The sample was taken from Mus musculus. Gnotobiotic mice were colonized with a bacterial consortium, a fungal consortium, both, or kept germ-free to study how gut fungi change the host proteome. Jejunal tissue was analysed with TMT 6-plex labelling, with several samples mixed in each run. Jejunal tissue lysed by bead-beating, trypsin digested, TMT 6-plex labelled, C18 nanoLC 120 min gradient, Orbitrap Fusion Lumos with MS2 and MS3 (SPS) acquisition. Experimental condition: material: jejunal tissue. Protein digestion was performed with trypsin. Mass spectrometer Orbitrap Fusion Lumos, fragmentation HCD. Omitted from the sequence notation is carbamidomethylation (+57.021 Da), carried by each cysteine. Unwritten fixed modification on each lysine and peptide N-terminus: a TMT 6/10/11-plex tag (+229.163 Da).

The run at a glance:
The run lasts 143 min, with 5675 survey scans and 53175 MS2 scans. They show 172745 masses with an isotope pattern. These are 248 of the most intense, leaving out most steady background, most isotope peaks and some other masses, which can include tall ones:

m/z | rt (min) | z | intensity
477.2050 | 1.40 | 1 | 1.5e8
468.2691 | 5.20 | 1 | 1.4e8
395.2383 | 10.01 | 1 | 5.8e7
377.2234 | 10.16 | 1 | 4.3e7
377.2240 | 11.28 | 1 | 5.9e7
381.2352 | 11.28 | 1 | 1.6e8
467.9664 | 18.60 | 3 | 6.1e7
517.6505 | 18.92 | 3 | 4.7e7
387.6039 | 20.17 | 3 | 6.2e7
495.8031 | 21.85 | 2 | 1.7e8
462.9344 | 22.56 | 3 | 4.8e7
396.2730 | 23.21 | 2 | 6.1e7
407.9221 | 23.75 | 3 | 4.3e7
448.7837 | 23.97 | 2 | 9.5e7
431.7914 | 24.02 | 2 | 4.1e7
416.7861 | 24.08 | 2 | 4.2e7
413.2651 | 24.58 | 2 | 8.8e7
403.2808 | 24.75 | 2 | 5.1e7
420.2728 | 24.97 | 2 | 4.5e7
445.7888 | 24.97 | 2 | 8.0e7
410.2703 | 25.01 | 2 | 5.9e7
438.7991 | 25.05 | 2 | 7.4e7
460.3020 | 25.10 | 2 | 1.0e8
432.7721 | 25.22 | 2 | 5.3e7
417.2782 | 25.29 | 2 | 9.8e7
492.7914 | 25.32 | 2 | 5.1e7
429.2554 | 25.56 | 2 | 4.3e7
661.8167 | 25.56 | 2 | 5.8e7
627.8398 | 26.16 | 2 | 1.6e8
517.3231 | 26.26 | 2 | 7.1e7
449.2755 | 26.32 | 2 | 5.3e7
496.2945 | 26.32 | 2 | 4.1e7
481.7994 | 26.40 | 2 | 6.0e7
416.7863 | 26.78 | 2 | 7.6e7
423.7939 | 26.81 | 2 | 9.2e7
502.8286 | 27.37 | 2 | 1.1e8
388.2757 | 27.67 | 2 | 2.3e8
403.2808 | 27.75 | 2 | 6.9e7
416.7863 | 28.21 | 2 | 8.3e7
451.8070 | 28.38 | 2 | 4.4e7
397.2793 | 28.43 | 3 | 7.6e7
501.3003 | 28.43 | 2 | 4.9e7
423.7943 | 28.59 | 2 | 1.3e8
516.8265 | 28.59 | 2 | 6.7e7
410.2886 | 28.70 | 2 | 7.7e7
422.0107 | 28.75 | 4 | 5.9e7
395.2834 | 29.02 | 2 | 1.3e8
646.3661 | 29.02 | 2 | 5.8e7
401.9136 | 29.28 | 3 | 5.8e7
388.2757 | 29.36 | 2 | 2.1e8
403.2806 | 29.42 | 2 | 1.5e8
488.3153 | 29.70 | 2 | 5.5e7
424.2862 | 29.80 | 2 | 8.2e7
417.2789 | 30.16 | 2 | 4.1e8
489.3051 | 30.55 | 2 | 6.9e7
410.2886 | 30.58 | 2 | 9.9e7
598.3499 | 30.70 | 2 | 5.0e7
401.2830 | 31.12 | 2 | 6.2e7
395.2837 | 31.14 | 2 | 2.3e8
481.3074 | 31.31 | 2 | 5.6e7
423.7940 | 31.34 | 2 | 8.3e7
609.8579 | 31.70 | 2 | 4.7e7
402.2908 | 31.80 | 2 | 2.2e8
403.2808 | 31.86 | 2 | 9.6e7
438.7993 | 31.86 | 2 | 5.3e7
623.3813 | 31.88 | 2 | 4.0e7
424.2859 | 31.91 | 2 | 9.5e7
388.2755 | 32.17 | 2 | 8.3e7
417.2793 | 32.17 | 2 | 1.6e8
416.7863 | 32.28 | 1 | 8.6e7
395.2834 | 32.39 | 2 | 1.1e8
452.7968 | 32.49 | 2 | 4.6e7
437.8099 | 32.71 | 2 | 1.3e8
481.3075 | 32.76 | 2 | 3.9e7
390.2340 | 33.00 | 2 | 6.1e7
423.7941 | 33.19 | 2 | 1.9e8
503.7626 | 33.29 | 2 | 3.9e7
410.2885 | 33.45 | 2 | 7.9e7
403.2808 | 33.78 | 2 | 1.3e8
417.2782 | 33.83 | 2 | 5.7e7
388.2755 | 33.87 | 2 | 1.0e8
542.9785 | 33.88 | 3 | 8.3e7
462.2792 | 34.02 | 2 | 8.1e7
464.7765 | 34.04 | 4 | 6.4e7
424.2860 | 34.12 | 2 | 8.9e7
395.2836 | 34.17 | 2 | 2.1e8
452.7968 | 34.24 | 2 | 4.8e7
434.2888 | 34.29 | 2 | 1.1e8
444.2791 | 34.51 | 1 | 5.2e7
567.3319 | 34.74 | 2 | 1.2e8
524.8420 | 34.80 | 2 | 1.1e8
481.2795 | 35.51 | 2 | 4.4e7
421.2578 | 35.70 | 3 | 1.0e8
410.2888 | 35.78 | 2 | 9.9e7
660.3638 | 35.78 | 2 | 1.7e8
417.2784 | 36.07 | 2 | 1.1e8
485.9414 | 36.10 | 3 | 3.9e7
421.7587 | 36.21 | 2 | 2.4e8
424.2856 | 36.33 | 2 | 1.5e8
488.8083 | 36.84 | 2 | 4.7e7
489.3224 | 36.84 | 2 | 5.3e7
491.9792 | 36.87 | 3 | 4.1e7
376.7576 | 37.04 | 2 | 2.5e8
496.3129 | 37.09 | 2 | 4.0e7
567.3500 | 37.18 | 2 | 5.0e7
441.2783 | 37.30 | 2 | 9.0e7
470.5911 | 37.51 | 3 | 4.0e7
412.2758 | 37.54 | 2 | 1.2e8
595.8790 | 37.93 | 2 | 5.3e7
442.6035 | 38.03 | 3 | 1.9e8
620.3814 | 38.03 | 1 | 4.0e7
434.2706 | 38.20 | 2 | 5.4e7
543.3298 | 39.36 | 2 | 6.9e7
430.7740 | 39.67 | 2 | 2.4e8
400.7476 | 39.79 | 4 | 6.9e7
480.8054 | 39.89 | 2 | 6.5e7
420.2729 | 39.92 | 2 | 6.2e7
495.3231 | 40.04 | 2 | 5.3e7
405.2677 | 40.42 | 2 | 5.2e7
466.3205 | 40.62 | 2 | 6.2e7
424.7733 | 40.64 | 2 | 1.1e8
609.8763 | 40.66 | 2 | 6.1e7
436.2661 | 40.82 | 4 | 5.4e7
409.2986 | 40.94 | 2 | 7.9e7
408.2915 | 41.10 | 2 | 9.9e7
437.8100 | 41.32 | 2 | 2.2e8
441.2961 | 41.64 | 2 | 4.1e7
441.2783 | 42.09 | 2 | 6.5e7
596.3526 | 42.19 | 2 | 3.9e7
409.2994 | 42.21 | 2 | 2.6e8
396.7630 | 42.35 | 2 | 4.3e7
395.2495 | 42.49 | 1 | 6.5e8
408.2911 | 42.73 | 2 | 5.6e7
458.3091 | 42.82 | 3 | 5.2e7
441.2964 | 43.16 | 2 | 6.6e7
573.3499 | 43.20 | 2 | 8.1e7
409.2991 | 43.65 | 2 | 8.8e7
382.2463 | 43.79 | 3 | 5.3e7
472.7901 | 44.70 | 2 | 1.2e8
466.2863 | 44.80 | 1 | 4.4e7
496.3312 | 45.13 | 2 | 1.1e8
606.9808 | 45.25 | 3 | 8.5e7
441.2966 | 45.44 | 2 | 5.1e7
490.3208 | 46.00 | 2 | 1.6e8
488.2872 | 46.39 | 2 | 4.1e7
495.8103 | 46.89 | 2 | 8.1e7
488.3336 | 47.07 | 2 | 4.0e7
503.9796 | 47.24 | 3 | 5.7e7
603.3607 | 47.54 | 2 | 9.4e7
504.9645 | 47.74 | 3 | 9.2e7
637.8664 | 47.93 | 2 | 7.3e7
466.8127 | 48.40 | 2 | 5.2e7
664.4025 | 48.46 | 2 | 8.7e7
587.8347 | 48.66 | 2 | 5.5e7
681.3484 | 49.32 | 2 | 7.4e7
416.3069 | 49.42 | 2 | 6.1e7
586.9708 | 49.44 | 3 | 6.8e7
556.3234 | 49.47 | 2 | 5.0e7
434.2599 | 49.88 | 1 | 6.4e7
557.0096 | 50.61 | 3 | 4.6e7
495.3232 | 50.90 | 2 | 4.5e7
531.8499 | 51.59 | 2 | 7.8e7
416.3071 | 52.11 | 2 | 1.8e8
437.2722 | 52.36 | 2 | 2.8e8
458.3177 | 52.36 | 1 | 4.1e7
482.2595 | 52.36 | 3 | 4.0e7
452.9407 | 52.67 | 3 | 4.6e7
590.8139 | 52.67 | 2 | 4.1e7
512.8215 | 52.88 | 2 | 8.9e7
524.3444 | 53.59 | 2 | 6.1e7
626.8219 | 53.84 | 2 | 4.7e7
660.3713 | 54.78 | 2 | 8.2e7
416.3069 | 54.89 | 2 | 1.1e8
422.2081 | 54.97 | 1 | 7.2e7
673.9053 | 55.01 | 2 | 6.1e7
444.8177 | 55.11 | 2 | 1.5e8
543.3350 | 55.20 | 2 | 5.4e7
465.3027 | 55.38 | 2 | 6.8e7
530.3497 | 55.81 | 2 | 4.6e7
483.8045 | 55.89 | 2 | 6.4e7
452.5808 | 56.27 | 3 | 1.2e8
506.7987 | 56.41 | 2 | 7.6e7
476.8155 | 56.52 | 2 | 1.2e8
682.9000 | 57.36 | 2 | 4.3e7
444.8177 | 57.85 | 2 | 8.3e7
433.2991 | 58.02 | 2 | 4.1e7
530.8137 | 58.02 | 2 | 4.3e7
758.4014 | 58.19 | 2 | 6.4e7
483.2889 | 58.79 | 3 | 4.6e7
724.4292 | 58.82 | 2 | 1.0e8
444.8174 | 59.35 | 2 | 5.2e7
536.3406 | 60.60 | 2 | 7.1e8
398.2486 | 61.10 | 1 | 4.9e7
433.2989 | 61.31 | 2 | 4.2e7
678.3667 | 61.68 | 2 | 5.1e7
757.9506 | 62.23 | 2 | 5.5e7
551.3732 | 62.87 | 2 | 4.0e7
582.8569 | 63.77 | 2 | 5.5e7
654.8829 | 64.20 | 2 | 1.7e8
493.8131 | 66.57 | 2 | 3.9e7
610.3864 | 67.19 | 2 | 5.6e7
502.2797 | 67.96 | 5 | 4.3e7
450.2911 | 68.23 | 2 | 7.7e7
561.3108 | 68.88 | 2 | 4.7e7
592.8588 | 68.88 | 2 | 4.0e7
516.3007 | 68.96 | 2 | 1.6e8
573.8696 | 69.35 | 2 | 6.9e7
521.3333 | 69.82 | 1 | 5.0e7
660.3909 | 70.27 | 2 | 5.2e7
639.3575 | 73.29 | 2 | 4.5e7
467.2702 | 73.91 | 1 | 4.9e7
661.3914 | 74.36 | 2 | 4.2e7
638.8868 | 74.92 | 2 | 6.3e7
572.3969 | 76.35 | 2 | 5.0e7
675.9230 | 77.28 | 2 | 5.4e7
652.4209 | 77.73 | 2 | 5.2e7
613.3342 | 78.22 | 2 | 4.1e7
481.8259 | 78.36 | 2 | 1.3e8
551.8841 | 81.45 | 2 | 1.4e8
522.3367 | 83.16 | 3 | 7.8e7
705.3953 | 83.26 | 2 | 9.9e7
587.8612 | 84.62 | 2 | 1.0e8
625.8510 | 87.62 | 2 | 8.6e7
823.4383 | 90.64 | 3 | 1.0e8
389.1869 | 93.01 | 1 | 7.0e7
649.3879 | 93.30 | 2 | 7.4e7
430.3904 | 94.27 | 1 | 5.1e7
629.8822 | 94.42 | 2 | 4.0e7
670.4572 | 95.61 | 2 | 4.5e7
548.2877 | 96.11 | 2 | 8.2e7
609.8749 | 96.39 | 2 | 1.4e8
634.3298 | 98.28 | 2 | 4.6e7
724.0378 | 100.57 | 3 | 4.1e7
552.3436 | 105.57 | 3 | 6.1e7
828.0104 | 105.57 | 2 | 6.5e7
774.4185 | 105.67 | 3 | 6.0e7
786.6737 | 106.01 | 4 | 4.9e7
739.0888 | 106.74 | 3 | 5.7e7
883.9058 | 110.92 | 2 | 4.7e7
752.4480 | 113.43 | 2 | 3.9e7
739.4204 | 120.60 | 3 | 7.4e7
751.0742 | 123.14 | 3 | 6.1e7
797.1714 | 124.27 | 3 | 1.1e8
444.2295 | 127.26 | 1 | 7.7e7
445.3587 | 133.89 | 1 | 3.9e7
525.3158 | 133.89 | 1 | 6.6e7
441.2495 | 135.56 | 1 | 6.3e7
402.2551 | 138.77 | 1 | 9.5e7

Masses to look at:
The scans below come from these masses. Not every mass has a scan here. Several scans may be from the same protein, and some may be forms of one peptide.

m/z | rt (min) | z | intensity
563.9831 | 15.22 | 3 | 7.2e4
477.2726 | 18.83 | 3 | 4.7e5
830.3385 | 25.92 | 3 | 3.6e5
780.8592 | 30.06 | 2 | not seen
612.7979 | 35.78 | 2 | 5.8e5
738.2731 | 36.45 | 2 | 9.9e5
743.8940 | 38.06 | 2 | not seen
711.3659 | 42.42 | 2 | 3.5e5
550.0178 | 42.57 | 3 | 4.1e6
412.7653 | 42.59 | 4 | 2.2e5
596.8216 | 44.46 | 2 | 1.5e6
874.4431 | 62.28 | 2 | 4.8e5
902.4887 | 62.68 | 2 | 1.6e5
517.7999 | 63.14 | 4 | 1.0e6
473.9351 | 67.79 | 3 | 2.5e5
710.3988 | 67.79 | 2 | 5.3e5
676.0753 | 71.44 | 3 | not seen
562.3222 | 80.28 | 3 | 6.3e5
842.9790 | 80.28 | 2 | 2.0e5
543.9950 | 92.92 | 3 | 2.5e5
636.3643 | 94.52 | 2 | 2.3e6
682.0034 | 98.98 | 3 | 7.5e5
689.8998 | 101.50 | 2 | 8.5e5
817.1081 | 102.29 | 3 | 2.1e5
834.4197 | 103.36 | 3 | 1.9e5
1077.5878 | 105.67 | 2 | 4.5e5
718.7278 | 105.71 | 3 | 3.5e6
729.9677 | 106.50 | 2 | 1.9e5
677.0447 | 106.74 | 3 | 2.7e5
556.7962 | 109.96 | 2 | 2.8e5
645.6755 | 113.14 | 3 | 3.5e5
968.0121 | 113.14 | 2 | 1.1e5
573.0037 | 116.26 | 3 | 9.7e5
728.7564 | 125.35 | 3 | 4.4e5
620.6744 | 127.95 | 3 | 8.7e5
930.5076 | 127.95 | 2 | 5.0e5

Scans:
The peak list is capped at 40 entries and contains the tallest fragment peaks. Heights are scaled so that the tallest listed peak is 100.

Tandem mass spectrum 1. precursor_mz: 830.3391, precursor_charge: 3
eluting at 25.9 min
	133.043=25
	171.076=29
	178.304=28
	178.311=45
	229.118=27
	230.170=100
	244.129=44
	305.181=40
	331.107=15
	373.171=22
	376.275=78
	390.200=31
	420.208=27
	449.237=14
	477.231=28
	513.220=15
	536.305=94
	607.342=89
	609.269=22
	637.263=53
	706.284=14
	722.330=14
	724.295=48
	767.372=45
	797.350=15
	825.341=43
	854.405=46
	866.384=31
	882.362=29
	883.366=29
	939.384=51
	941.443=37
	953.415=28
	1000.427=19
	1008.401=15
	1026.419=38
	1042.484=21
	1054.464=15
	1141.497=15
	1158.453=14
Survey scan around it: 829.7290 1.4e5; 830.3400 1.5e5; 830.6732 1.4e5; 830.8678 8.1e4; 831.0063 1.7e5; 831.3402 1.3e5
Suggested sequence: CSCSTGGSCTCTSSCACK
Assignment confidence: 0.99
Next best: none in contention
Source protein: Metallothionein-1 (Mt1, P02802)
Ion assignments: 133.043: imm(C(cam)) | 230.170: tag ion | 376.275: y1 | 390.200: b1 | 449.237: a2 | 477.231: b2 | 536.305: y2 | 607.342: y3 | 609.269: a3 | 637.263: b3 | 706.284: b4-H2O | 724.295: b4 | 767.372: y4 | 797.350: a5 | 825.341: b5 | 854.405: y5 | 882.362: b6 | 883.366: y14(2+) | 939.384: b7 | 941.443: y6 | 1008.401: b8-H2O | 1026.419: b8 | 1042.484: y7

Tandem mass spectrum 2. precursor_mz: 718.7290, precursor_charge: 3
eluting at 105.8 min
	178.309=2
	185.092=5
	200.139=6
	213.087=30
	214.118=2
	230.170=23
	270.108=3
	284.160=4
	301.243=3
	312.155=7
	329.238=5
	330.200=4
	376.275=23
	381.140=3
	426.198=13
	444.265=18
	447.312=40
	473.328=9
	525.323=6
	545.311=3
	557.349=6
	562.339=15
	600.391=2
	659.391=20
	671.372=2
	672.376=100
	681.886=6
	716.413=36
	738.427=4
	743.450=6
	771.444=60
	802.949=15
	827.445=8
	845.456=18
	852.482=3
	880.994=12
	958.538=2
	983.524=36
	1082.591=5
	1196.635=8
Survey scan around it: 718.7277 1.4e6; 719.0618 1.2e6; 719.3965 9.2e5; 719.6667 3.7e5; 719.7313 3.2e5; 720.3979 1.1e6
Suggested sequence: VDIDVPDVNIEGPDAK
Assignment confidence: 0.99
Next best: none in contention
Source protein: AHNAK nucleoprotein (Ahnak, E9Q616)
Ion assignments: 185.092: internal PD-CO | 213.087: internal PD | 214.118: internal VN | 230.170: tag ion | 270.108: internal GPD | 301.243: a1 | 312.155: internal DVP | 329.238: b1 | 330.200: y4(2+) | 376.275: y1 | 426.198: internal PDVN | 444.265: b2 | 447.312: y2 | 545.311: y3-NH3 | 557.349: b3 | 562.339: y3 | 659.391: y4 | 672.376: b4 | 716.413: y5 | 743.450: a5 | 771.444: b5 | 827.445: y6-H2O | 845.456: y6 | 958.538: y7 | 983.524: b7 | 1082.591: b8 | 1196.635: b9

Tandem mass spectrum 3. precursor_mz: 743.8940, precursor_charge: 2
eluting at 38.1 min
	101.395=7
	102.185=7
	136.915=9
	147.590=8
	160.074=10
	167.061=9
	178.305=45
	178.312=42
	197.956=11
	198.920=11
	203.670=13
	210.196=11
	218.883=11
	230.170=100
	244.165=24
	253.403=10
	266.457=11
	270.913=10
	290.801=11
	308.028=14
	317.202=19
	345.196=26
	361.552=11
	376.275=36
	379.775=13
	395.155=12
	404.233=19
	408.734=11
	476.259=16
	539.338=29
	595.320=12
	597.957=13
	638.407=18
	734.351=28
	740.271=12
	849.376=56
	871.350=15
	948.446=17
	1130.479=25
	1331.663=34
Suggested sequence: SSAGSDDVYK
Assignment confidence: 0.99
Next best: none in contention
Source protein: Choline-phosphate cytidylyltransferase A (Pcyt1a, P49586) (or a close relative)
Ion assignments: 230.170: tag ion | 317.202: b1 | 376.275: y1 | 404.233: b2 | 539.338: y2 | 638.407: y3 | 734.351: b6 | 849.376: b7 | 948.446: b8

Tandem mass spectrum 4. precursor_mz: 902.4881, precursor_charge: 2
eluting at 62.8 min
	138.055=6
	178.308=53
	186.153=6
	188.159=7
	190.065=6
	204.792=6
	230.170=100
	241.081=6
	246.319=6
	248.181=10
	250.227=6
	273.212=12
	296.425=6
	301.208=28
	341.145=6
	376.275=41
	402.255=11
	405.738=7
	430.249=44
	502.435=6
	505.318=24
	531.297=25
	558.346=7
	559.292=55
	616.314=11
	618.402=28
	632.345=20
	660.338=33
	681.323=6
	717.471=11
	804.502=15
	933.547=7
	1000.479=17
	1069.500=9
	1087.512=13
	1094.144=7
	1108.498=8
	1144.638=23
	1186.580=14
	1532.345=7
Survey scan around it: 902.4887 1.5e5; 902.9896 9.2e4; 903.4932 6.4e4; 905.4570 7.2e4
Suggested sequence: AEETPNESVLEK
Assignment confidence: 0.99
Next best: none in contention
Source protein: Nuclear autoantigenic sperm protein (Nasp, Q99MD9)
Ion assignments: 230.170: tag ion | 273.212: a1 | 301.208: b1 | 341.145: internal PNE | 376.275: y1 | 402.255: a2 | 430.249: b2 | 505.318: y2 | 531.297: a3 | 559.292: b3 | 618.402: y3 | 632.345: a4 | 660.338: b4 | 717.471: y4 | 804.502: y5 | 933.547: y6 | 1000.479: b7 | 1069.500: b8-H2O | 1087.512: b8 | 1144.638: y8 | 1186.580: b9

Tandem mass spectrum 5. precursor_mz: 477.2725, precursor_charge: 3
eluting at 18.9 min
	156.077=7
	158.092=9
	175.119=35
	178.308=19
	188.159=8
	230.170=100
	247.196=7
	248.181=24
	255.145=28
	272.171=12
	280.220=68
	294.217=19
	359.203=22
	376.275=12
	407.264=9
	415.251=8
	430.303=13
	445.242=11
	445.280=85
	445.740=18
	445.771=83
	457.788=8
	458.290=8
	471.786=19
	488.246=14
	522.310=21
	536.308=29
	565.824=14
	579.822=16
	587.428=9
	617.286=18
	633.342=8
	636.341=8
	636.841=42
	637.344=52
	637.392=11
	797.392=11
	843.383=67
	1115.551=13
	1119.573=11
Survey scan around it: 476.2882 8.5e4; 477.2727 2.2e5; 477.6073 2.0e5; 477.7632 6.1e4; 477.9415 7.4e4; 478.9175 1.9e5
Suggested sequence: KPEEESPR
Assignment confidence: 0.99
Next best: none in contention
Source protein: Nuclear autoantigenic sperm protein (Nasp, Q99MD9)
Ion assignments: 158.092: y1-NH3 | 175.119: y1 | 230.170: tag ion | 255.145: y2-NH3 | 272.171: y2 | 294.217: b1(2+) | 359.203: y3 | 407.264: b3(2+) | 471.786: b4(2+) | 488.246: y4 | 536.308: b5(2+) | 579.822: b6(2+) | 587.428: b1 | 617.286: y5 | 843.383: y7

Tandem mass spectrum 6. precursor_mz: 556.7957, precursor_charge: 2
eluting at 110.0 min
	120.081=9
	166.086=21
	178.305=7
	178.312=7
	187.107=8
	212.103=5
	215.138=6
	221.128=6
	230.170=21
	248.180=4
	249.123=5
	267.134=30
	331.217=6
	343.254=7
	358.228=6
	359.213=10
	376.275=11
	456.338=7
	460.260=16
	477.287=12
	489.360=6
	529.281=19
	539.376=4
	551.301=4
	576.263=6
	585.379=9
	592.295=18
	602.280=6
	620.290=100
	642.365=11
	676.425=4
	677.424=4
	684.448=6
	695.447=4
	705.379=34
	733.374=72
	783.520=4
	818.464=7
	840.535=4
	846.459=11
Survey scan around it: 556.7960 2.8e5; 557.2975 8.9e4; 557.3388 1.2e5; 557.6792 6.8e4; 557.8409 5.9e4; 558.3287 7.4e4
Suggested sequence: ETCLITF
Assignment confidence: 0.99
Next best: none in contention
Source protein: Staphylococcal nuclease domain-containing protein 1 (Snd1, Q78PY7)
Ion assignments: 120.081: imm(F) | 166.086: y1 | 215.138: internal IT | 230.170: tag ion | 249.123: y2-H2O | 267.134: y2 | 331.217: a1 | 359.213: b1 | 460.260: b2 | 592.295: a3 | 602.280: b3-H2O | 620.290: b3 | 705.379: a4 | 733.374: b4 | 818.464: a5 | 846.459: b5

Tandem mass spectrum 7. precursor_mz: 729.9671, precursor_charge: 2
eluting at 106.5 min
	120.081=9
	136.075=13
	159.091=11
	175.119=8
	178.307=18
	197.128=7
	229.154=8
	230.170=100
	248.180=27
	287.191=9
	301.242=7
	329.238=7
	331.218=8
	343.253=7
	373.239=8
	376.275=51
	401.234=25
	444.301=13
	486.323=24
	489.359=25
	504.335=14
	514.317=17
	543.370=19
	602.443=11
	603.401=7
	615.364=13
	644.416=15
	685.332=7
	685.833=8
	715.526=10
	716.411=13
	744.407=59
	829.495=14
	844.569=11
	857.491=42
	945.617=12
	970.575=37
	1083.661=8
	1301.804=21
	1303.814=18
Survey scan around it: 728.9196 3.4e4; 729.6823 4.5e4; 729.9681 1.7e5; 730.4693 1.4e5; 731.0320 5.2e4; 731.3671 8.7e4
Suggested sequence: GNITELLLK
Assignment confidence: 0.99
Next best: none in contention
Source protein: Staphylococcal nuclease domain-containing protein 1 (Snd1, Q78PY7)
Ion assignments: 230.170: tag ion | 287.191: b1 | 373.239: a2 | 376.275: y1 | 401.234: b2 | 486.323: a3 | 489.359: y2 | 514.317: b3 | 602.443: y3 | 615.364: b4 | 715.526: y4 | 716.411: a5 | 744.407: b5 | 829.495: a6 | 844.569: y5 | 857.491: b6 | 945.617: y6 | 970.575: b7 | 1083.661: b8

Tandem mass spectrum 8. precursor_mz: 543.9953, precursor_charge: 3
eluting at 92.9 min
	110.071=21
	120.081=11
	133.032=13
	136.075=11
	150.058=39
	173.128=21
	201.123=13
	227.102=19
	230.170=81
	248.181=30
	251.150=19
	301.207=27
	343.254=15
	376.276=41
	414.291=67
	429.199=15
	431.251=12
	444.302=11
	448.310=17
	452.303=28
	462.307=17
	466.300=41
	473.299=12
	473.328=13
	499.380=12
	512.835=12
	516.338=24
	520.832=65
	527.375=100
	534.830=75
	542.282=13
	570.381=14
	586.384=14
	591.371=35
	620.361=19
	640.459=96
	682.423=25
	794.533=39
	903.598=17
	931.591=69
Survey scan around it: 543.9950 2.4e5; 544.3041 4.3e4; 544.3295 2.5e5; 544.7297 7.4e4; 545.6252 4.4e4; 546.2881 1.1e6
Suggested sequence: ALLLPGHHLVTVM
Assignment confidence: 0.99
Next best: none in contention
Source protein: Staphylococcal nuclease domain-containing protein 1 (Snd1, Q78PY7)
Ion assignments: 110.071: imm(H) | 150.058: y1 | 173.128: internal VT-CO | 201.123: internal VT | 230.170: tag ion | 251.150: internal HL | 301.207: b1 | 414.291: b2 | 429.199: internal PGHH | 466.300: b7(2+) | 499.380: a3 | 527.375: b3 | 534.830: b8(2+) | 542.282: internal PGHHL | 591.371: b9(2+) | 640.459: b4 | 682.423: b11-H2O(2+) | 794.533: b6 | 903.598: a7 | 931.591: b7

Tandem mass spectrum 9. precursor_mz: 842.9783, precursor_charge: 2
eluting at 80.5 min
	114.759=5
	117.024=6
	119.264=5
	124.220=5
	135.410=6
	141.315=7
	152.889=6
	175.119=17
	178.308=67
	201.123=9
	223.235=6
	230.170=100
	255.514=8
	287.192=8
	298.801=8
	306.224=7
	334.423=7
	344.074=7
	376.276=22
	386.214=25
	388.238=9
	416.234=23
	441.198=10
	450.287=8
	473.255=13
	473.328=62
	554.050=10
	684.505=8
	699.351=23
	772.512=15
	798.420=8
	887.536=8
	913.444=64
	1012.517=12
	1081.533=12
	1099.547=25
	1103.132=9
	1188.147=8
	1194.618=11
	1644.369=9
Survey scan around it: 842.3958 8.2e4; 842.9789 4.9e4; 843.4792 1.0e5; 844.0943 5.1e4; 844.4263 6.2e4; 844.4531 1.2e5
Suggested sequence: GEGPEVDVSLPK
Assignment confidence: 0.99
Next best: none in contention
Source protein: AHNAK nucleoprotein (Ahnak, E9Q616)
Ion assignments: 201.123: internal SL | 230.170: tag ion | 287.192: b1 | 376.276: y1 | 388.238: a2 | 416.234: b2 | 441.198: internal PEVD | 473.255: b3 | 473.328: y2 | 699.351: b5 | 772.512: y5 | 798.420: b6 | 887.536: y6 | 913.444: b7 | 1012.517: b8 | 1081.533: b9-H2O | 1099.547: b9 | 1194.618: b10-H2O

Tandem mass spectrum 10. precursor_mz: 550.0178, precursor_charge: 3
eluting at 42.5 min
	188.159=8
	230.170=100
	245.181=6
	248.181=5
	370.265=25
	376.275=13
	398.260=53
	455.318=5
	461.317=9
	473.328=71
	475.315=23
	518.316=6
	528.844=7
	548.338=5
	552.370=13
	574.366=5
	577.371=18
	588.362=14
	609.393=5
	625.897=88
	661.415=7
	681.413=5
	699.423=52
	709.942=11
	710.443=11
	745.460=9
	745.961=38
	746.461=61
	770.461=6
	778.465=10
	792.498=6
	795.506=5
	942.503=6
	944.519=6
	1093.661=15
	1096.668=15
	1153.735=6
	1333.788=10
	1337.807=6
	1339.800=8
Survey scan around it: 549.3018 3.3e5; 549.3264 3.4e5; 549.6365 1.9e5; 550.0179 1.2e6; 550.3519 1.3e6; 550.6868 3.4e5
Suggested sequence: PAPPKPEPK
Assignment confidence: 0.90
Next best: none in contention
Ion assignments: 230.170: tag ion | 370.265: a2 | 376.275: y1 | 398.260: b2 | 455.318: y2-H2O | 473.328: y2 | 475.315: b5(2+) | 528.844: y5(2+) | 552.370: internal PPK | 577.371: y6(2+) | 588.362: b7(2+) | 625.897: y7(2+) | 661.415: y8(2+) | 681.413: y4-H2O | 699.423: y4 | 778.465: internal PPKPE | 1153.735: y6

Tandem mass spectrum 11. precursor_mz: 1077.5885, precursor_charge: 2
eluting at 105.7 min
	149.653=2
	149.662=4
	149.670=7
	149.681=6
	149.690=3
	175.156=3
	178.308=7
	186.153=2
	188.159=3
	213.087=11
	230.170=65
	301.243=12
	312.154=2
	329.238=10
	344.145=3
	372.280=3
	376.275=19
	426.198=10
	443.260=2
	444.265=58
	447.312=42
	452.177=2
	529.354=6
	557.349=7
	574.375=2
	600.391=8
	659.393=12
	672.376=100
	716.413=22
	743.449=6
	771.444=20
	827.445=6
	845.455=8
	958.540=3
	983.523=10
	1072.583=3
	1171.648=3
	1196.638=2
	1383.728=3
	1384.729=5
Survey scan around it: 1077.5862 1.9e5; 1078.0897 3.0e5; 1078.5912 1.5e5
The same neutral mass as scan 2, at another charge and at about the same time. Recurring here: that scan's b7, b9, y1, y2, y4, y5, y6 and y7.
Suggested sequence: VDIDVPDVNIEGPDAK
Assignment confidence: 0.99
Next best: none in contention
Source protein: AHNAK nucleoprotein (Ahnak, E9Q616)
Ion assignments: 213.087: internal PD | 230.170: tag ion | 301.243: a1 | 312.154: internal DVP | 329.238: b1 | 344.145: internal DID | 376.275: y1 | 426.198: internal PDVN | 444.265: b2 | 447.312: y2 | 529.354: a3 | 557.349: b3 | 659.393: y4 | 672.376: b4 | 716.413: y5 | 743.449: a5 | 771.444: b5 | 827.445: y6-H2O | 845.455: y6 | 958.540: y7 | 983.523: b7 | 1072.583: y8 | 1171.648: y9 | 1196.638: b9 | 1383.728: y11 | 1384.729: y11 M+1

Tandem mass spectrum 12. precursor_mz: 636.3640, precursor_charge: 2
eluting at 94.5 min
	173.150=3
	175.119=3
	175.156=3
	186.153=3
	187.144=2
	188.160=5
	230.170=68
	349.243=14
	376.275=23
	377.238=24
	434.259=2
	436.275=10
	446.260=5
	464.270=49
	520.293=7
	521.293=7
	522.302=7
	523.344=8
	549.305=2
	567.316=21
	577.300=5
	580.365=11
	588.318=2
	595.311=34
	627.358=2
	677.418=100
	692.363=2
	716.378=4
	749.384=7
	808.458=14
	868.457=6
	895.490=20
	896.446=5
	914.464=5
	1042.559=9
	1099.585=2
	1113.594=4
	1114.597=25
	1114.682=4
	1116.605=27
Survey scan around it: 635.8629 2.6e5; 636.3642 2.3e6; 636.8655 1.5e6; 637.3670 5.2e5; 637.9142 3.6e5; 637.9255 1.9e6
Suggested sequence: FSMPGFK
Assignment confidence: 0.99
Next best: none in contention
Source protein: AHNAK nucleoprotein (Ahnak, E9Q616)
Ion assignments: 230.170: tag ion | 349.243: a1 | 376.275: y1 | 377.238: b1 | 436.275: a2 | 446.260: b2-H2O | 464.270: b2 | 523.344: y2 | 567.316: a3 | 577.300: b3-H2O | 580.365: y3 | 595.311: b3 | 627.358: p-H2O(2+) | 677.418: y4 | 692.363: b4 | 749.384: b5 | 808.458: y5 | 868.457: a6 | 895.490: y6 | 896.446: b6

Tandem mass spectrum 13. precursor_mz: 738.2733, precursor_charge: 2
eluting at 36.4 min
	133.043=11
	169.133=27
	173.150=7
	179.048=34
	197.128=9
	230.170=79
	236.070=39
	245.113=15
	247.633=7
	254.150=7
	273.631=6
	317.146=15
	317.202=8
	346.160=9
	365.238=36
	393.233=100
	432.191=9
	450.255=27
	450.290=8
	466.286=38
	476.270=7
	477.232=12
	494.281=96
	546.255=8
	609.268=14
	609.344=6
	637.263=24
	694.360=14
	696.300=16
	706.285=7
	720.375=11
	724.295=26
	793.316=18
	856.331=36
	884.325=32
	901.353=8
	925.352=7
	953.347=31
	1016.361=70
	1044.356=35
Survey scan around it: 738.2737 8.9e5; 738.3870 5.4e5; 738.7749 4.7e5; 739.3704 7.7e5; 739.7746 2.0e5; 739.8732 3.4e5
Suggested sequence: SCCSCCPVGC
Assignment confidence: 0.99
Next best: none in contention
Source protein: Metallothionein-1 (Mt1, P02802) (or a close relative)
Ion assignments: 133.043: imm(C(cam)) | 179.048: y1 | 230.170: tag ion | 236.070: y2 | 254.150: internal PVG | 317.202: b1 | 432.191: y4 | 477.232: b2 | 609.268: a3 | 637.263: b3 | 696.300: a4 | 706.285: b4-H2O | 724.295: b4 | 856.331: a5 | 884.325: b5 | 1016.361: a6 | 1044.356: b6

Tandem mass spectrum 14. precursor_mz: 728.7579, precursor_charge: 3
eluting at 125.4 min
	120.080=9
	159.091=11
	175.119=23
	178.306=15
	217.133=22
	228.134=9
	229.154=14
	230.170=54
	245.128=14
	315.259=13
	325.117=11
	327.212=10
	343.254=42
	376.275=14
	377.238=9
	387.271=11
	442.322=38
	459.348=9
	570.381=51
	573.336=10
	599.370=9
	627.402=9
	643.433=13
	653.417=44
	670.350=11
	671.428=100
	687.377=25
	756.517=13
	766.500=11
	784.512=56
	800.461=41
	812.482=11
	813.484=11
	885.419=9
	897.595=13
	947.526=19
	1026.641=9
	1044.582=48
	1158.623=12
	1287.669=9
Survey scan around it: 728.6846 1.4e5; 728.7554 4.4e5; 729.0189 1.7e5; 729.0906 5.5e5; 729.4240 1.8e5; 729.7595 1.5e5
Suggested sequence: LVQTIIENPFLNGEVIR
Assignment confidence: 0.99
Next best: none in contention
Source protein: 3-hydroxyacyl-CoA dehydrogenase type-2 (Hsd17b10, O08756)
Ion assignments: 120.080: imm(F) | 175.119: y1 | 217.133: internal PF-CO | 228.134: internal VQ | 230.170: tag ion | 245.128: internal PF | 315.259: a1 | 343.254: b1 | 387.271: y3 | 442.322: b2 | 570.381: b3 | 573.336: y5 | 643.433: a4 | 653.417: b4-H2O | 670.350: y6-NH3 | 671.428: b4 | 687.377: y6 | 756.517: a5 | 766.500: b5-H2O | 784.512: b5 | 800.461: y7 | 897.595: b6 | 947.526: y8 | 1026.641: b7 | 1044.582: y9 | 1158.623: y10 | 1287.669: y11

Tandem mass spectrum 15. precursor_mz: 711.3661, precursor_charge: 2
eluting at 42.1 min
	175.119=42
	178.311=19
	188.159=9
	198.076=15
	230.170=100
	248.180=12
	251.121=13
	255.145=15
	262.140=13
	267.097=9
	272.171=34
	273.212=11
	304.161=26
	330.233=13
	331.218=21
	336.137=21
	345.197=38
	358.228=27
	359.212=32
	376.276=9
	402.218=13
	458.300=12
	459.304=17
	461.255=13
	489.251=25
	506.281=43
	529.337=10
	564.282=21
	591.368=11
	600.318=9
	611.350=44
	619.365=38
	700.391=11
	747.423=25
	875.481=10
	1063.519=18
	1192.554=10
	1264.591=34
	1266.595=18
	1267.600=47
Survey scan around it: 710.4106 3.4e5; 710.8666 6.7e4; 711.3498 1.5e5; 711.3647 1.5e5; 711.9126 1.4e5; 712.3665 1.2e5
Suggested sequence: EFIQQNEER
Assignment confidence: 0.99
Next best: none in contention
Source protein: Protein transport protein Sec23A (Sec23a, Q01405) (or a close relative)
Ion assignments: 175.119: y1 | 230.170: tag ion | 304.161: y2 | 331.218: a1 | 359.212: b1 | 506.281: b2 | 591.368: a3 | 619.365: b3 | 747.423: b4 | 875.481: b5 | 1063.519: y8

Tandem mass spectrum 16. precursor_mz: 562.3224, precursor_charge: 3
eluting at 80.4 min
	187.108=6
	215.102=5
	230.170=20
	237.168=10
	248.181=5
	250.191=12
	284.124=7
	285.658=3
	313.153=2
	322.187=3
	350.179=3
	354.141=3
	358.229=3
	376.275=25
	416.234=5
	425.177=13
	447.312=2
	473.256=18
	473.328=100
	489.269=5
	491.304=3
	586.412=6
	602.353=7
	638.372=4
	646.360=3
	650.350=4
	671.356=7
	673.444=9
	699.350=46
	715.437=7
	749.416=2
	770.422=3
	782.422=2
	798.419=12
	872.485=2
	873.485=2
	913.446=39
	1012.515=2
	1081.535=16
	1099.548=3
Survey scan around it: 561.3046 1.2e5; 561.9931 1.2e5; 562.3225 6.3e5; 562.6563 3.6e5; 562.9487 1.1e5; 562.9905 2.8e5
Same neutral mass as scan 9, in a different charge state and at about the same time. Recurring here: that scan's b3, b5, b6, b7, b8, b9, y1 and y2.
Suggested sequence: GEGPEVDVSLPK
Assignment confidence: 0.99
Next best: none in contention
Source protein: AHNAK nucleoprotein (Ahnak, E9Q616)
Ion assignments: 187.108: internal VS | 215.102: internal VD | 230.170: tag ion | 237.168: y2(2+) | 284.124: internal EGP | 376.275: y1 | 416.234: b2 | 473.256: b3 | 473.328: y2 | 586.412: y3 | 671.356: a5 | 673.444: y4 | 699.350: b5 | 770.422: a6 | 798.419: b6 | 913.446: b7 | 1012.515: b8 | 1081.535: b9-H2O | 1099.548: b9

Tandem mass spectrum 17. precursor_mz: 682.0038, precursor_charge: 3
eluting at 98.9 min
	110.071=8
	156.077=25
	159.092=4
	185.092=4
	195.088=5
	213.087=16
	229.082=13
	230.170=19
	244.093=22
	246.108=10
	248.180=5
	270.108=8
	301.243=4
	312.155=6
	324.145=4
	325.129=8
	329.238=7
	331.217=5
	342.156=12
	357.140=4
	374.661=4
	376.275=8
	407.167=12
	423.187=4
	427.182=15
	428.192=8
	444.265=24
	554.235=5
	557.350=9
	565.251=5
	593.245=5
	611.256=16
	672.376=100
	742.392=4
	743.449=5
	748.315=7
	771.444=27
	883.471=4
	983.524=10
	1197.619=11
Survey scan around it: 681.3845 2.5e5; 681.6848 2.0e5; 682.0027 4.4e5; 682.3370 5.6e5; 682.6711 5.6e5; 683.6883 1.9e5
Suggested sequence: VDIDVPDVDVHGPDWH
Assignment confidence: 0.99
Next best: none in contention
Source protein: AHNAK nucleoprotein (Ahnak, E9Q616)
Ion assignments: 110.071: imm(H) | 156.077: y1 | 159.092: imm(W) | 185.092: internal PD-CO | 195.088: internal HG | 213.087: internal PD | 230.170: tag ion | 270.108: internal GPD | 301.243: a1 | 312.155: internal DVP | 324.145: y2-H2O | 329.238: b1 | 342.156: y2 | 374.661: y6(2+) | 407.167: internal HGPD | 427.182: internal DVPD | 444.265: b2 | 554.235: y4 | 557.350: b3 | 593.245: y5-H2O | 611.256: y5 | 672.376: b4 | 743.449: a5 | 748.315: y6 | 771.444: b5 | 983.524: b7 | 1197.619: b9

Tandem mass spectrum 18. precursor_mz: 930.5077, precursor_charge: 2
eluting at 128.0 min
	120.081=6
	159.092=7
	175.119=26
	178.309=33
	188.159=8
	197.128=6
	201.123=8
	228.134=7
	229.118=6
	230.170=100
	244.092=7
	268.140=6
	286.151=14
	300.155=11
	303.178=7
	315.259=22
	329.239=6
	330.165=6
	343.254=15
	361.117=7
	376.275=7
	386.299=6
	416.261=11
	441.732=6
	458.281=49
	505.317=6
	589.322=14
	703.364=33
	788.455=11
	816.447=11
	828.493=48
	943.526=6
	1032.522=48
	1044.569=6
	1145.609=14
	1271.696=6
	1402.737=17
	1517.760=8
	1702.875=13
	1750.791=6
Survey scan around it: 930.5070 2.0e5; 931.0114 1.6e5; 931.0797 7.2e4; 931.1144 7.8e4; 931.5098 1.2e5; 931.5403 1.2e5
Suggested sequence: IDMNLTDLLGELQR
Assignment confidence: 0.99
Next best: none in contention
Source protein: Protein transport protein Sec23A (Sec23a, Q01405) (or a close relative)
Ion assignments: 175.119: y1 | 201.123: internal DL-CO | 228.134: internal NL | 229.118: internal DL | 230.170: tag ion | 286.151: y2-NH3 | 300.155: internal LGE | 303.178: y2 | 315.259: a1 | 330.165: internal LTD | 343.254: b1 | 361.117: internal DMN | 416.261: y3 | 458.281: b2 | 589.322: b3 | 703.364: b4 | 788.455: a5 | 816.447: b5 | 828.493: y7 | 943.526: y8 | 1032.522: b7 | 1044.569: y9 | 1145.609: b8 | 1271.696: y11 | 1402.737: y12 | 1517.760: y13

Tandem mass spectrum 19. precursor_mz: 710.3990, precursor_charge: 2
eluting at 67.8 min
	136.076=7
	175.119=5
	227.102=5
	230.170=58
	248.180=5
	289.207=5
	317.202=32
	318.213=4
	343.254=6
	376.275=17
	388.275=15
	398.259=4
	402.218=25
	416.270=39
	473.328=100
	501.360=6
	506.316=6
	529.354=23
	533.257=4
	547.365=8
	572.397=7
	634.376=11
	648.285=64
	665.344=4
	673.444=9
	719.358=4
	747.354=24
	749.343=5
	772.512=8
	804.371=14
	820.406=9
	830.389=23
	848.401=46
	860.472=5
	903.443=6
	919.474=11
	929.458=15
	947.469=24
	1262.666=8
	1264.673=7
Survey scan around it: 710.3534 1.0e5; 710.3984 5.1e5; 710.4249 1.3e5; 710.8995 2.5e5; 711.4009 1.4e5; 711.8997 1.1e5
Suggested sequence: GDMDVTVPK
Assignment confidence: 0.99
Next best: none in contention
Source protein: AHNAK nucleoprotein (Ahnak, E9Q616)
Ion assignments: 230.170: tag ion | 376.275: y1 | 402.218: b2 | 473.328: y2 | 533.257: b3 | 572.397: y3 | 648.285: b4 | 673.444: y4 | 719.358: a5 | 747.354: b5 | 772.512: y5 | 820.406: a6 | 830.389: b6-H2O | 848.401: b6 | 919.474: a7 | 929.458: b7-H2O | 947.469: b7

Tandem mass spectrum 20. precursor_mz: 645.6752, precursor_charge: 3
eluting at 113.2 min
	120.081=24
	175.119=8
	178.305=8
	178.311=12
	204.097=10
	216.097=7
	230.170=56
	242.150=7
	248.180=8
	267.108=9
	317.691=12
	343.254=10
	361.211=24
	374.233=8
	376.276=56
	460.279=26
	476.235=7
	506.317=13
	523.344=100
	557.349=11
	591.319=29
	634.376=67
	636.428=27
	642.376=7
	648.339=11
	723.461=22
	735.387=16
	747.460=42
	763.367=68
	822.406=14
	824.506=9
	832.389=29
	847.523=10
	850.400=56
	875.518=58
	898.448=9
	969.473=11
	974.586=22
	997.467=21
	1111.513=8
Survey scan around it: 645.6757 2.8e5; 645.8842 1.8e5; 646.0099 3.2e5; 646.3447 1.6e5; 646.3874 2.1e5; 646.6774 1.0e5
Suggested sequence: MVMGDSFNTSLFK
Assignment confidence: 0.99
Next best: none in contention
Source protein: Protein transport protein Sec23A (Sec23a, Q01405) (or a close relative)
Ion assignments: 120.081: imm(F) | 216.097: internal NT | 230.170: tag ion | 361.211: b1 | 376.276: y1 | 460.279: b2 | 506.317: y2-NH3 | 523.344: y2 | 591.319: b3 | 636.428: y3 | 648.339: b4 | 723.461: y4 | 763.367: b5 | 822.406: a6 | 824.506: y5 | 832.389: b6-H2O | 850.400: b6 | 969.473: a7 | 997.467: b7 | 1111.513: b8

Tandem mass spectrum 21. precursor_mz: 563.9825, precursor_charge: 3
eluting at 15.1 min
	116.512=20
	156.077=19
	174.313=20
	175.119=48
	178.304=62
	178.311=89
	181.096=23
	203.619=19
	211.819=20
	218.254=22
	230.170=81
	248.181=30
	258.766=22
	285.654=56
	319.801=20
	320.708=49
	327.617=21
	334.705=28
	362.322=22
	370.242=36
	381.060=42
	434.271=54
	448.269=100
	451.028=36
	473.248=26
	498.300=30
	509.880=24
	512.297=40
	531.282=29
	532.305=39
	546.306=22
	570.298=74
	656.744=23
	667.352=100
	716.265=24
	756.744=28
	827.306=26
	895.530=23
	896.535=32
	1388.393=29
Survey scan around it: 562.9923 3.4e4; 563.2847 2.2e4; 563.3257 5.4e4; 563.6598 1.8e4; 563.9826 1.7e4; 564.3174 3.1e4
Suggested sequence: RGPQVQQPPPSNR
Assignment confidence: 0.99
Next best: none in contention
Source protein: Protein transport protein Sec23A (Sec23a, Q01405)
Ion assignments: 175.119: y1 | 230.170: tag ion | 285.654: y5(2+) | 334.705: b4(2+) | 448.269: b6(2+) | 473.248: y4 | 512.297: b7(2+) | 570.298: y5 | 667.352: y6 | 895.530: b6

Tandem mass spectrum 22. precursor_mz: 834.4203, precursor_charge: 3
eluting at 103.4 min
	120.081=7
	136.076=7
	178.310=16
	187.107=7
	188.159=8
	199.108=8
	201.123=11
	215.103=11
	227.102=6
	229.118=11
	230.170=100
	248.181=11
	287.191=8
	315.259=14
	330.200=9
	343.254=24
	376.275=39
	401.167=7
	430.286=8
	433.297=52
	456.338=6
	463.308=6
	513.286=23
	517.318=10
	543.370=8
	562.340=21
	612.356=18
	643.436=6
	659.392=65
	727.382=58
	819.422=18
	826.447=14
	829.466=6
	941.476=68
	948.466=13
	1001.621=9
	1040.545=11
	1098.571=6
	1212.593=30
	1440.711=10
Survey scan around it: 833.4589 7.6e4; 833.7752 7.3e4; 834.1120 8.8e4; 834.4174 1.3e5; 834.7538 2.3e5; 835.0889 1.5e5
Suggested sequence: GPEVDVDVGDIDIECPEGK
Assignment confidence: 0.99
Next best: none in contention
Source protein: AHNAK nucleoprotein (Ahnak, E9Q616)
Ion assignments: 187.107: internal VD-CO | 199.108: internal PE-CO | 201.123: internal EV-CO | 215.103: internal VD | 227.102: internal PE | 229.118: internal EV | 230.170: tag ion | 287.191: b1 | 330.200: y4(2+) | 376.275: y1 | 401.167: internal GDID | 433.297: y2 | 513.286: b3 | 562.340: y3 | 612.356: b4 | 659.392: y4 | 727.382: b5 | 819.422: y5 | 826.447: b6 | 941.476: b7 | 948.466: y6 | 1040.545: b8 | 1212.593: b10 | 1440.711: b12

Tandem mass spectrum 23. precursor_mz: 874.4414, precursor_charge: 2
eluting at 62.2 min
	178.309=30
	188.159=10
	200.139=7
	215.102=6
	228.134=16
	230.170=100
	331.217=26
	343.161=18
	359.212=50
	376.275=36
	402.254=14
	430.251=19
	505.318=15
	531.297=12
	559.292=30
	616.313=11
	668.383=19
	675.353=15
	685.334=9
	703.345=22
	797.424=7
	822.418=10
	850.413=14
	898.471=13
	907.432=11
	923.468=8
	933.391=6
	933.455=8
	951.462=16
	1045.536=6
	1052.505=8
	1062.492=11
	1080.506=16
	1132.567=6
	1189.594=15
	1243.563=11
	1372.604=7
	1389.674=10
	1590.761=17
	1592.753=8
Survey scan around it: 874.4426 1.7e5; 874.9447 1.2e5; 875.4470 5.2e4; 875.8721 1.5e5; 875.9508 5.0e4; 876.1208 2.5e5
Suggested sequence: EAEGSFTEYEK
Assignment confidence: 0.99
Next best: none in contention
Source protein: Nuclear autoantigenic sperm protein (Nasp, Q99MD9)
Ion assignments: 230.170: tag ion | 331.217: a1 | 359.212: b1 | 376.275: y1 | 402.254: a2 | 430.251: b2 | 505.318: y2 | 531.297: a3 | 559.292: b3 | 616.313: b4 | 668.383: y3 | 675.353: a5 | 685.334: b5-H2O | 703.345: b5 | 797.424: y4 | 822.418: a6 | 850.413: b6 | 898.471: y5 | 923.468: a7 | 933.455: b7-H2O | 951.462: b7 | 1045.536: y6 | 1052.505: a8 | 1062.492: b8-H2O | 1080.506: b8 | 1132.567: y7 | 1189.594: y8 | 1243.563: b9 | 1372.604: b10 | 1389.674: y10

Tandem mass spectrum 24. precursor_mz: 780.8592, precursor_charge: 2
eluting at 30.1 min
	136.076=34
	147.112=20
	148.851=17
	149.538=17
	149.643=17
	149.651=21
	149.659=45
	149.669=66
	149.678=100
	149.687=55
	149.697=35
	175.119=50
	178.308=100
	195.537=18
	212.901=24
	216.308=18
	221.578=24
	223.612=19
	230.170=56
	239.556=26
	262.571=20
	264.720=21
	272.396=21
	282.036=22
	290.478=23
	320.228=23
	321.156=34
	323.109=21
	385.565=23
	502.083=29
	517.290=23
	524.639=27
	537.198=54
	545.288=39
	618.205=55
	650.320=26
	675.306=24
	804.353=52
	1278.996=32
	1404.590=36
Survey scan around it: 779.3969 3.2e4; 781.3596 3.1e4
Suggested sequence: NNSPDESSYYR
Assignment confidence: 0.80
Next best: none in contention
Source protein: Protein transport protein Sec23A (Sec23a, Q01405) (or a close relative), if the peptide is right
Ion assignments: 136.076: imm(Y) | 175.119: y1 | 230.170: tag ion | 321.156: y2-NH3 | 517.290: a3 | 545.288: b3 | 675.306: y5 | 804.353: y6

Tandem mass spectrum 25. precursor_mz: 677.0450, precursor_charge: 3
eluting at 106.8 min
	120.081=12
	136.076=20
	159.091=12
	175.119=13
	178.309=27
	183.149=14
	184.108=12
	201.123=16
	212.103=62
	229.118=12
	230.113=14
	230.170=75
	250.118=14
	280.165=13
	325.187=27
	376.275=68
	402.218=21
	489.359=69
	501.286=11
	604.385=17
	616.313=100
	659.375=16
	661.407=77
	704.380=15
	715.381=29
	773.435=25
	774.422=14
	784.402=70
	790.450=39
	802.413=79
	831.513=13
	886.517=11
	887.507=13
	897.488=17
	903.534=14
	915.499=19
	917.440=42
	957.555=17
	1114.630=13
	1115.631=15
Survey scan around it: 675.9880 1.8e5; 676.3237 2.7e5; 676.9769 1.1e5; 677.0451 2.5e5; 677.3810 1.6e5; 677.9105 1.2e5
Suggested sequence: GDVDVSIPNIEGDLK
Assignment confidence: 0.99
Next best: none in contention
Source protein: AHNAK nucleoprotein (Ahnak, E9Q616)
Ion assignments: 184.108: internal PN-CO | 201.123: internal SI | 212.103: internal PN | 229.118: internal DL | 230.170: tag ion | 325.187: internal IPN | 376.275: y1 | 402.218: b2 | 489.359: y2 | 501.286: b3 | 604.385: y3 | 616.313: b4 | 661.407: y4 | 715.381: b5 | 774.422: a6 | 784.402: b6-H2O | 790.450: y5 | 802.413: b6 | 887.507: a7 | 897.488: b7-H2O | 903.534: y6 | 915.499: b7 | 1114.630: y8 | 1115.631: y8 M+1

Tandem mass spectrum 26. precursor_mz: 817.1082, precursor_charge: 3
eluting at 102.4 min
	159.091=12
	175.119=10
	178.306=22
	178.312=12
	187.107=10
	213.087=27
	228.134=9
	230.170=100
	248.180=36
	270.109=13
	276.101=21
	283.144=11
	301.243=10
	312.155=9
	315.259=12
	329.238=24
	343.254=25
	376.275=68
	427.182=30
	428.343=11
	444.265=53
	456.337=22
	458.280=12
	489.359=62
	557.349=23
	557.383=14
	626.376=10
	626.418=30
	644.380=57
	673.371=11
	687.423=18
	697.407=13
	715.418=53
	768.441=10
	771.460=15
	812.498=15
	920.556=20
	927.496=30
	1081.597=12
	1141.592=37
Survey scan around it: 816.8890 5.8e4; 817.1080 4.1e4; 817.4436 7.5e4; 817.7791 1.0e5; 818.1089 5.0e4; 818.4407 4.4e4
Suggested sequence: VDISAPDVDVQGPDWHLK
Assignment confidence: 0.99
Next best: none in contention
Source protein: AHNAK nucleoprotein (Ahnak, E9Q616)
Ion assignments: 159.091: imm(W) | 213.087: internal PD | 228.134: internal VQ | 230.170: tag ion | 270.109: internal GPD | 301.243: a1 | 312.155: internal PDV | 329.238: b1 | 376.275: y1 | 427.182: internal PDVD | 444.265: b2 | 489.359: y2 | 557.349: b3 | 626.376: b4-H2O | 626.418: y3 | 644.380: b4 | 687.423: a5 | 697.407: b5-H2O | 715.418: b5 | 812.498: y4 | 927.496: b7 | 1081.597: y7 | 1141.592: b9

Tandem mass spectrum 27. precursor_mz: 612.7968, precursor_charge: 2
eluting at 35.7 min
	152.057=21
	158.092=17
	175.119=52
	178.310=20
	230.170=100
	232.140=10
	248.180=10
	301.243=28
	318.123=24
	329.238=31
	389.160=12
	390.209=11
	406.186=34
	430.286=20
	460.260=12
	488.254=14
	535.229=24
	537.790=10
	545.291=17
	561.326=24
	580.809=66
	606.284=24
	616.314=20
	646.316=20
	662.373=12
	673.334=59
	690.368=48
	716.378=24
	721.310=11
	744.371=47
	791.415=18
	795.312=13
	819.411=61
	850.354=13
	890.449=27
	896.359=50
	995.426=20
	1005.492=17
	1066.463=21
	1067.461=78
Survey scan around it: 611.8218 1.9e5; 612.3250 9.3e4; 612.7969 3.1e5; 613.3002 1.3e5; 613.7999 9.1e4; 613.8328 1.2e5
Suggested sequence: VTMEEACR
Assignment confidence: 0.99
Next best: none in contention
Source protein: Choline-phosphate cytidylyltransferase A (Pcyt1a, P49586)
Ion assignments: 158.092: y1-NH3 | 175.119: y1 | 230.170: tag ion | 301.243: a1 | 318.123: y2-NH3 | 329.238: b1 | 389.160: y3-NH3 | 406.186: y3 | 430.286: b2 | 535.229: y4 | 561.326: b3 | 662.373: a4 | 690.368: b4 | 791.415: a5 | 795.312: y6 | 819.411: b5 | 890.449: b6 | 896.359: y7

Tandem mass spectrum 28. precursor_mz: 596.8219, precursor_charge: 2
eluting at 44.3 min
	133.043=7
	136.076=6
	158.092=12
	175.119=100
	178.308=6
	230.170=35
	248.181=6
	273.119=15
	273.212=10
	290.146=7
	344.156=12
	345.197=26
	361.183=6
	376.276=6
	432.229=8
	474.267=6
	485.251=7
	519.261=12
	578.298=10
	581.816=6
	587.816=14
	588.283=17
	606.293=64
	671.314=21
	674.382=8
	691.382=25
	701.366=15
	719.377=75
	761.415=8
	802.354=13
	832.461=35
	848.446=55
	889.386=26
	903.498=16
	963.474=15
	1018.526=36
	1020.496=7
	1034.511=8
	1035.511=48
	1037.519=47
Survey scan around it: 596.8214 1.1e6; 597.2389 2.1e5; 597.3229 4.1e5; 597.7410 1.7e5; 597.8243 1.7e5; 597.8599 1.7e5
Suggested sequence: DSSSILADR
Assignment confidence: 0.99
Next best: none in contention
Source protein: Protein transport protein Sec23A (Sec23a, Q01405) (or a close relative)
Ion assignments: 158.092: y1-NH3 | 175.119: y1 | 230.170: tag ion | 273.119: y2-NH3 | 290.146: y2 | 344.156: y3-NH3 | 345.197: b1 | 361.183: y3 | 432.229: b2 | 474.267: y4 | 519.261: b3 | 578.298: a4 | 587.816: p-H2O(2+) | 588.283: b4-H2O | 606.293: b4 | 674.382: y6 | 691.382: a5 | 701.366: b5-H2O | 719.377: b5 | 761.415: y7 | 832.461: b6 | 848.446: y8 | 903.498: b7 | 1018.526: b8

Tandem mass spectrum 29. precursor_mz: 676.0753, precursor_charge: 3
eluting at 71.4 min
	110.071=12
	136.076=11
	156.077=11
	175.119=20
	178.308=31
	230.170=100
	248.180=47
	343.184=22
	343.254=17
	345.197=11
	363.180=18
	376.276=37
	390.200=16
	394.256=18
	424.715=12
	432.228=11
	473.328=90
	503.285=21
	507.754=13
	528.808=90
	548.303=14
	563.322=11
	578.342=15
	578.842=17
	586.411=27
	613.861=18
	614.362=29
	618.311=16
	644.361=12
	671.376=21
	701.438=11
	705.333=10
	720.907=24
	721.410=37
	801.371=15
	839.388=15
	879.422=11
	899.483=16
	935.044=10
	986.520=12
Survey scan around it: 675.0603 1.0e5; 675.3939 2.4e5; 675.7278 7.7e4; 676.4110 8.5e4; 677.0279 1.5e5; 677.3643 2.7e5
Suggested sequence: KAEGPDVAVDLPK
Assignment confidence: 0.99
Next best: none in contention
Source protein: AHNAK nucleoprotein (Ahnak, E9Q616)
Ion assignments: 230.170: tag ion | 376.276: y1 | 394.256: b3(2+) | 473.328: y2 | 528.808: b6(2+) | 578.342: b7(2+) | 578.842: b7(2+) M+1 | 586.411: y3 | 613.861: b8(2+) | 701.438: y4 | 720.907: b10(2+) | 721.410: b10(2+) M+1

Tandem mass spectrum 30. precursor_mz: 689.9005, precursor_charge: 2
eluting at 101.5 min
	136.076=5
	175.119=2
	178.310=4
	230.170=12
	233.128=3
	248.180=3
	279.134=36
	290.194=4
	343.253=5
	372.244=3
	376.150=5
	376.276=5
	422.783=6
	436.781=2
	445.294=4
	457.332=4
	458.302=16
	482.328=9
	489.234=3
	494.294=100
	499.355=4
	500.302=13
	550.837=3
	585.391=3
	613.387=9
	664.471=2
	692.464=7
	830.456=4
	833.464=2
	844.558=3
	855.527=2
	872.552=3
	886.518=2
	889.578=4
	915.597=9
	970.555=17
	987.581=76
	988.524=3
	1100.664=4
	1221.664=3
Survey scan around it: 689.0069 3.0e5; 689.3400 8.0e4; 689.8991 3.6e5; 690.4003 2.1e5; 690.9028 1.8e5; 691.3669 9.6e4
Suggested sequence: LRPLYDIPY
Assignment confidence: 0.98
Next best: none in contention
Source protein: Staphylococcal nuclease domain-containing protein 1 (Snd1, Q78PY7)
Ion assignments: 136.076: imm(Y) | 230.170: tag ion | 279.134: y2 | 343.253: b1 | 436.781: b5(2+) | 482.328: b2-NH3 | 489.234: y4-H2O | 494.294: b6(2+) | 499.355: b2 | 550.837: b7(2+) | 692.464: b4-NH3 | 844.558: a5 | 855.527: b5-NH3 | 872.552: b5 | 970.555: b6-NH3 | 987.581: b6 | 1100.664: b7

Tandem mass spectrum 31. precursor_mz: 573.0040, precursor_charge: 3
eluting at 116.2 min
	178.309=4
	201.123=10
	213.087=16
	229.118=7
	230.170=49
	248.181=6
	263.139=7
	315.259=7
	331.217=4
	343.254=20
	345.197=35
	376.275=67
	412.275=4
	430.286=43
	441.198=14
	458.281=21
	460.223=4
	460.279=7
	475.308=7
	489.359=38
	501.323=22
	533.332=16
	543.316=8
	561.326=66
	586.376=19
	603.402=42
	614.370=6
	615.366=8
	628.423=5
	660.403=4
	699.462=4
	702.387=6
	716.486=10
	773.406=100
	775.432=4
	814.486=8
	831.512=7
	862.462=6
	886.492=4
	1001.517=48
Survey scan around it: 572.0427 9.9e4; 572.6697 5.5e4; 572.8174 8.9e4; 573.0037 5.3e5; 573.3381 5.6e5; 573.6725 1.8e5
Suggested sequence: no confident match

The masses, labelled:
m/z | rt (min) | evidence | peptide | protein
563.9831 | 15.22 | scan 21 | RGPQVQQPPPSNR | Sec23a
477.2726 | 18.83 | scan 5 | KPEEESPR | Nasp
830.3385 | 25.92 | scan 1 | CSCSTGGSCTCTSSCACK | Mt1
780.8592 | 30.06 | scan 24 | NNSPDESSYYR (uncertain) | Sec23a (or a close relative), if the peptide is right
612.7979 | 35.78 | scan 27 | VTMEEACR | Pcyt1a
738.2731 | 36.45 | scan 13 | SCCSCCPVGC | Mt1 (or a close relative)
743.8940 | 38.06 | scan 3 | SSAGSDDVYK | Pcyt1a (or a close relative)
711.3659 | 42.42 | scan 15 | EFIQQNEER | Sec23a (or a close relative)
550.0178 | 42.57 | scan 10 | PAPPKPEPK | -
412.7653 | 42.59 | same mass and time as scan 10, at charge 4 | PAPPKPEPK | -
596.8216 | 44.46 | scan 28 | DSSSILADR | Sec23a (or a close relative)
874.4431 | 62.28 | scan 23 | EAEGSFTEYEK | Nasp
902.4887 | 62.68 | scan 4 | AEETPNESVLEK | Nasp
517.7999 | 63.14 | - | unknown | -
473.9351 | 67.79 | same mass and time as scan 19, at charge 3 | GDMDVTVPK | Ahnak
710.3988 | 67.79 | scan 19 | GDMDVTVPK | Ahnak
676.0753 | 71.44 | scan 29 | KAEGPDVAVDLPK | Ahnak
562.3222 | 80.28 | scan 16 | GEGPEVDVSLPK | Ahnak
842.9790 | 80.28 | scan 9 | GEGPEVDVSLPK | Ahnak
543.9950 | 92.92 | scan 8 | ALLLPGHHLVTVM | Snd1
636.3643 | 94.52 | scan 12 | FSMPGFK | Ahnak
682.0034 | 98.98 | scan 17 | VDIDVPDVDVHGPDWH | Ahnak
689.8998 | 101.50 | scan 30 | LRPLYDIPY | Snd1
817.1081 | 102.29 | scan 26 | VDISAPDVDVQGPDWHLK | Ahnak
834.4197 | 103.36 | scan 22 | GPEVDVDVGDIDIECPEGK | Ahnak
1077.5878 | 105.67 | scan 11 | VDIDVPDVNIEGPDAK | Ahnak
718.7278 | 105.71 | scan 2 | VDIDVPDVNIEGPDAK | Ahnak
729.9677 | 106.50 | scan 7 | GNITELLLK | Snd1
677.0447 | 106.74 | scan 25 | GDVDVSIPNIEGDLK | Ahnak
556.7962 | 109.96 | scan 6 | ETCLITF | Snd1
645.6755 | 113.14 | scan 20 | MVMGDSFNTSLFK | Sec23a (or a close relative)
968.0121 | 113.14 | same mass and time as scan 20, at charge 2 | MVMGDSFNTSLFK | Sec23a (or a close relative)
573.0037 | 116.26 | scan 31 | unknown | -
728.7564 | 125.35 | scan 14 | LVQTIIENPFLNGEVIR | Hsd17b10
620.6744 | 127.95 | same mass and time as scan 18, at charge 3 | IDMNLTDLLGELQR | Sec23a (or a close relative)
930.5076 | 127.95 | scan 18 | IDMNLTDLLGELQR | Sec23a (or a close relative)

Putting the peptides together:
- Scans 1 and 13: 2 peptides of Metallothionein-1 (Mt1, P02802). These scans cover residues 5-22 and 32-41 of its 61 residues. 1 of the peptides could also come from a close relative.
- Scans 2, 9, 11, 12, 16, 17, 19, 22, 25, 26 and 29: 9 peptides of AHNAK nucleoprotein (Ahnak, E9Q616). These scans cover residues 1210-1218, 1235-1252, 1261-1267, 1287-1302, 1729-1747, 2606-2621, 2963-2977, 3216-3228 and 3345-3356 of its 5656 residues.
- Scans 3 and 27: 2 peptides of Choline-phosphate cytidylyltransferase A (Pcyt1a, P49586). These scans cover residues 62-69 and 174-183 of its 367 residues. 1 of the peptides could also come from a close relative.
- Scans 4, 5 and 23: 3 peptides of Nuclear autoantigenic sperm protein (Nasp, Q99MD9). These scans cover residues 476-487, 613-623 and 707-714 of its 773 residues.
- Scans 6, 7, 8 and 30: 4 peptides of Staphylococcal nuclease domain-containing protein 1 (Snd1, Q78PY7). These scans cover residues 210-222, 282-290, 390-398 and 547-553 of its 910 residues.
- Scans 15, 18, 20, 21 and 28: 5 peptides of Protein transport protein Sec23A (Sec23a, Q01405). These scans cover residues 6-14, 216-228, 236-249, 371-383 and 638-646 of its 765 residues. 4 of the peptides could also come from a close relative. Scan 24 may belong here too.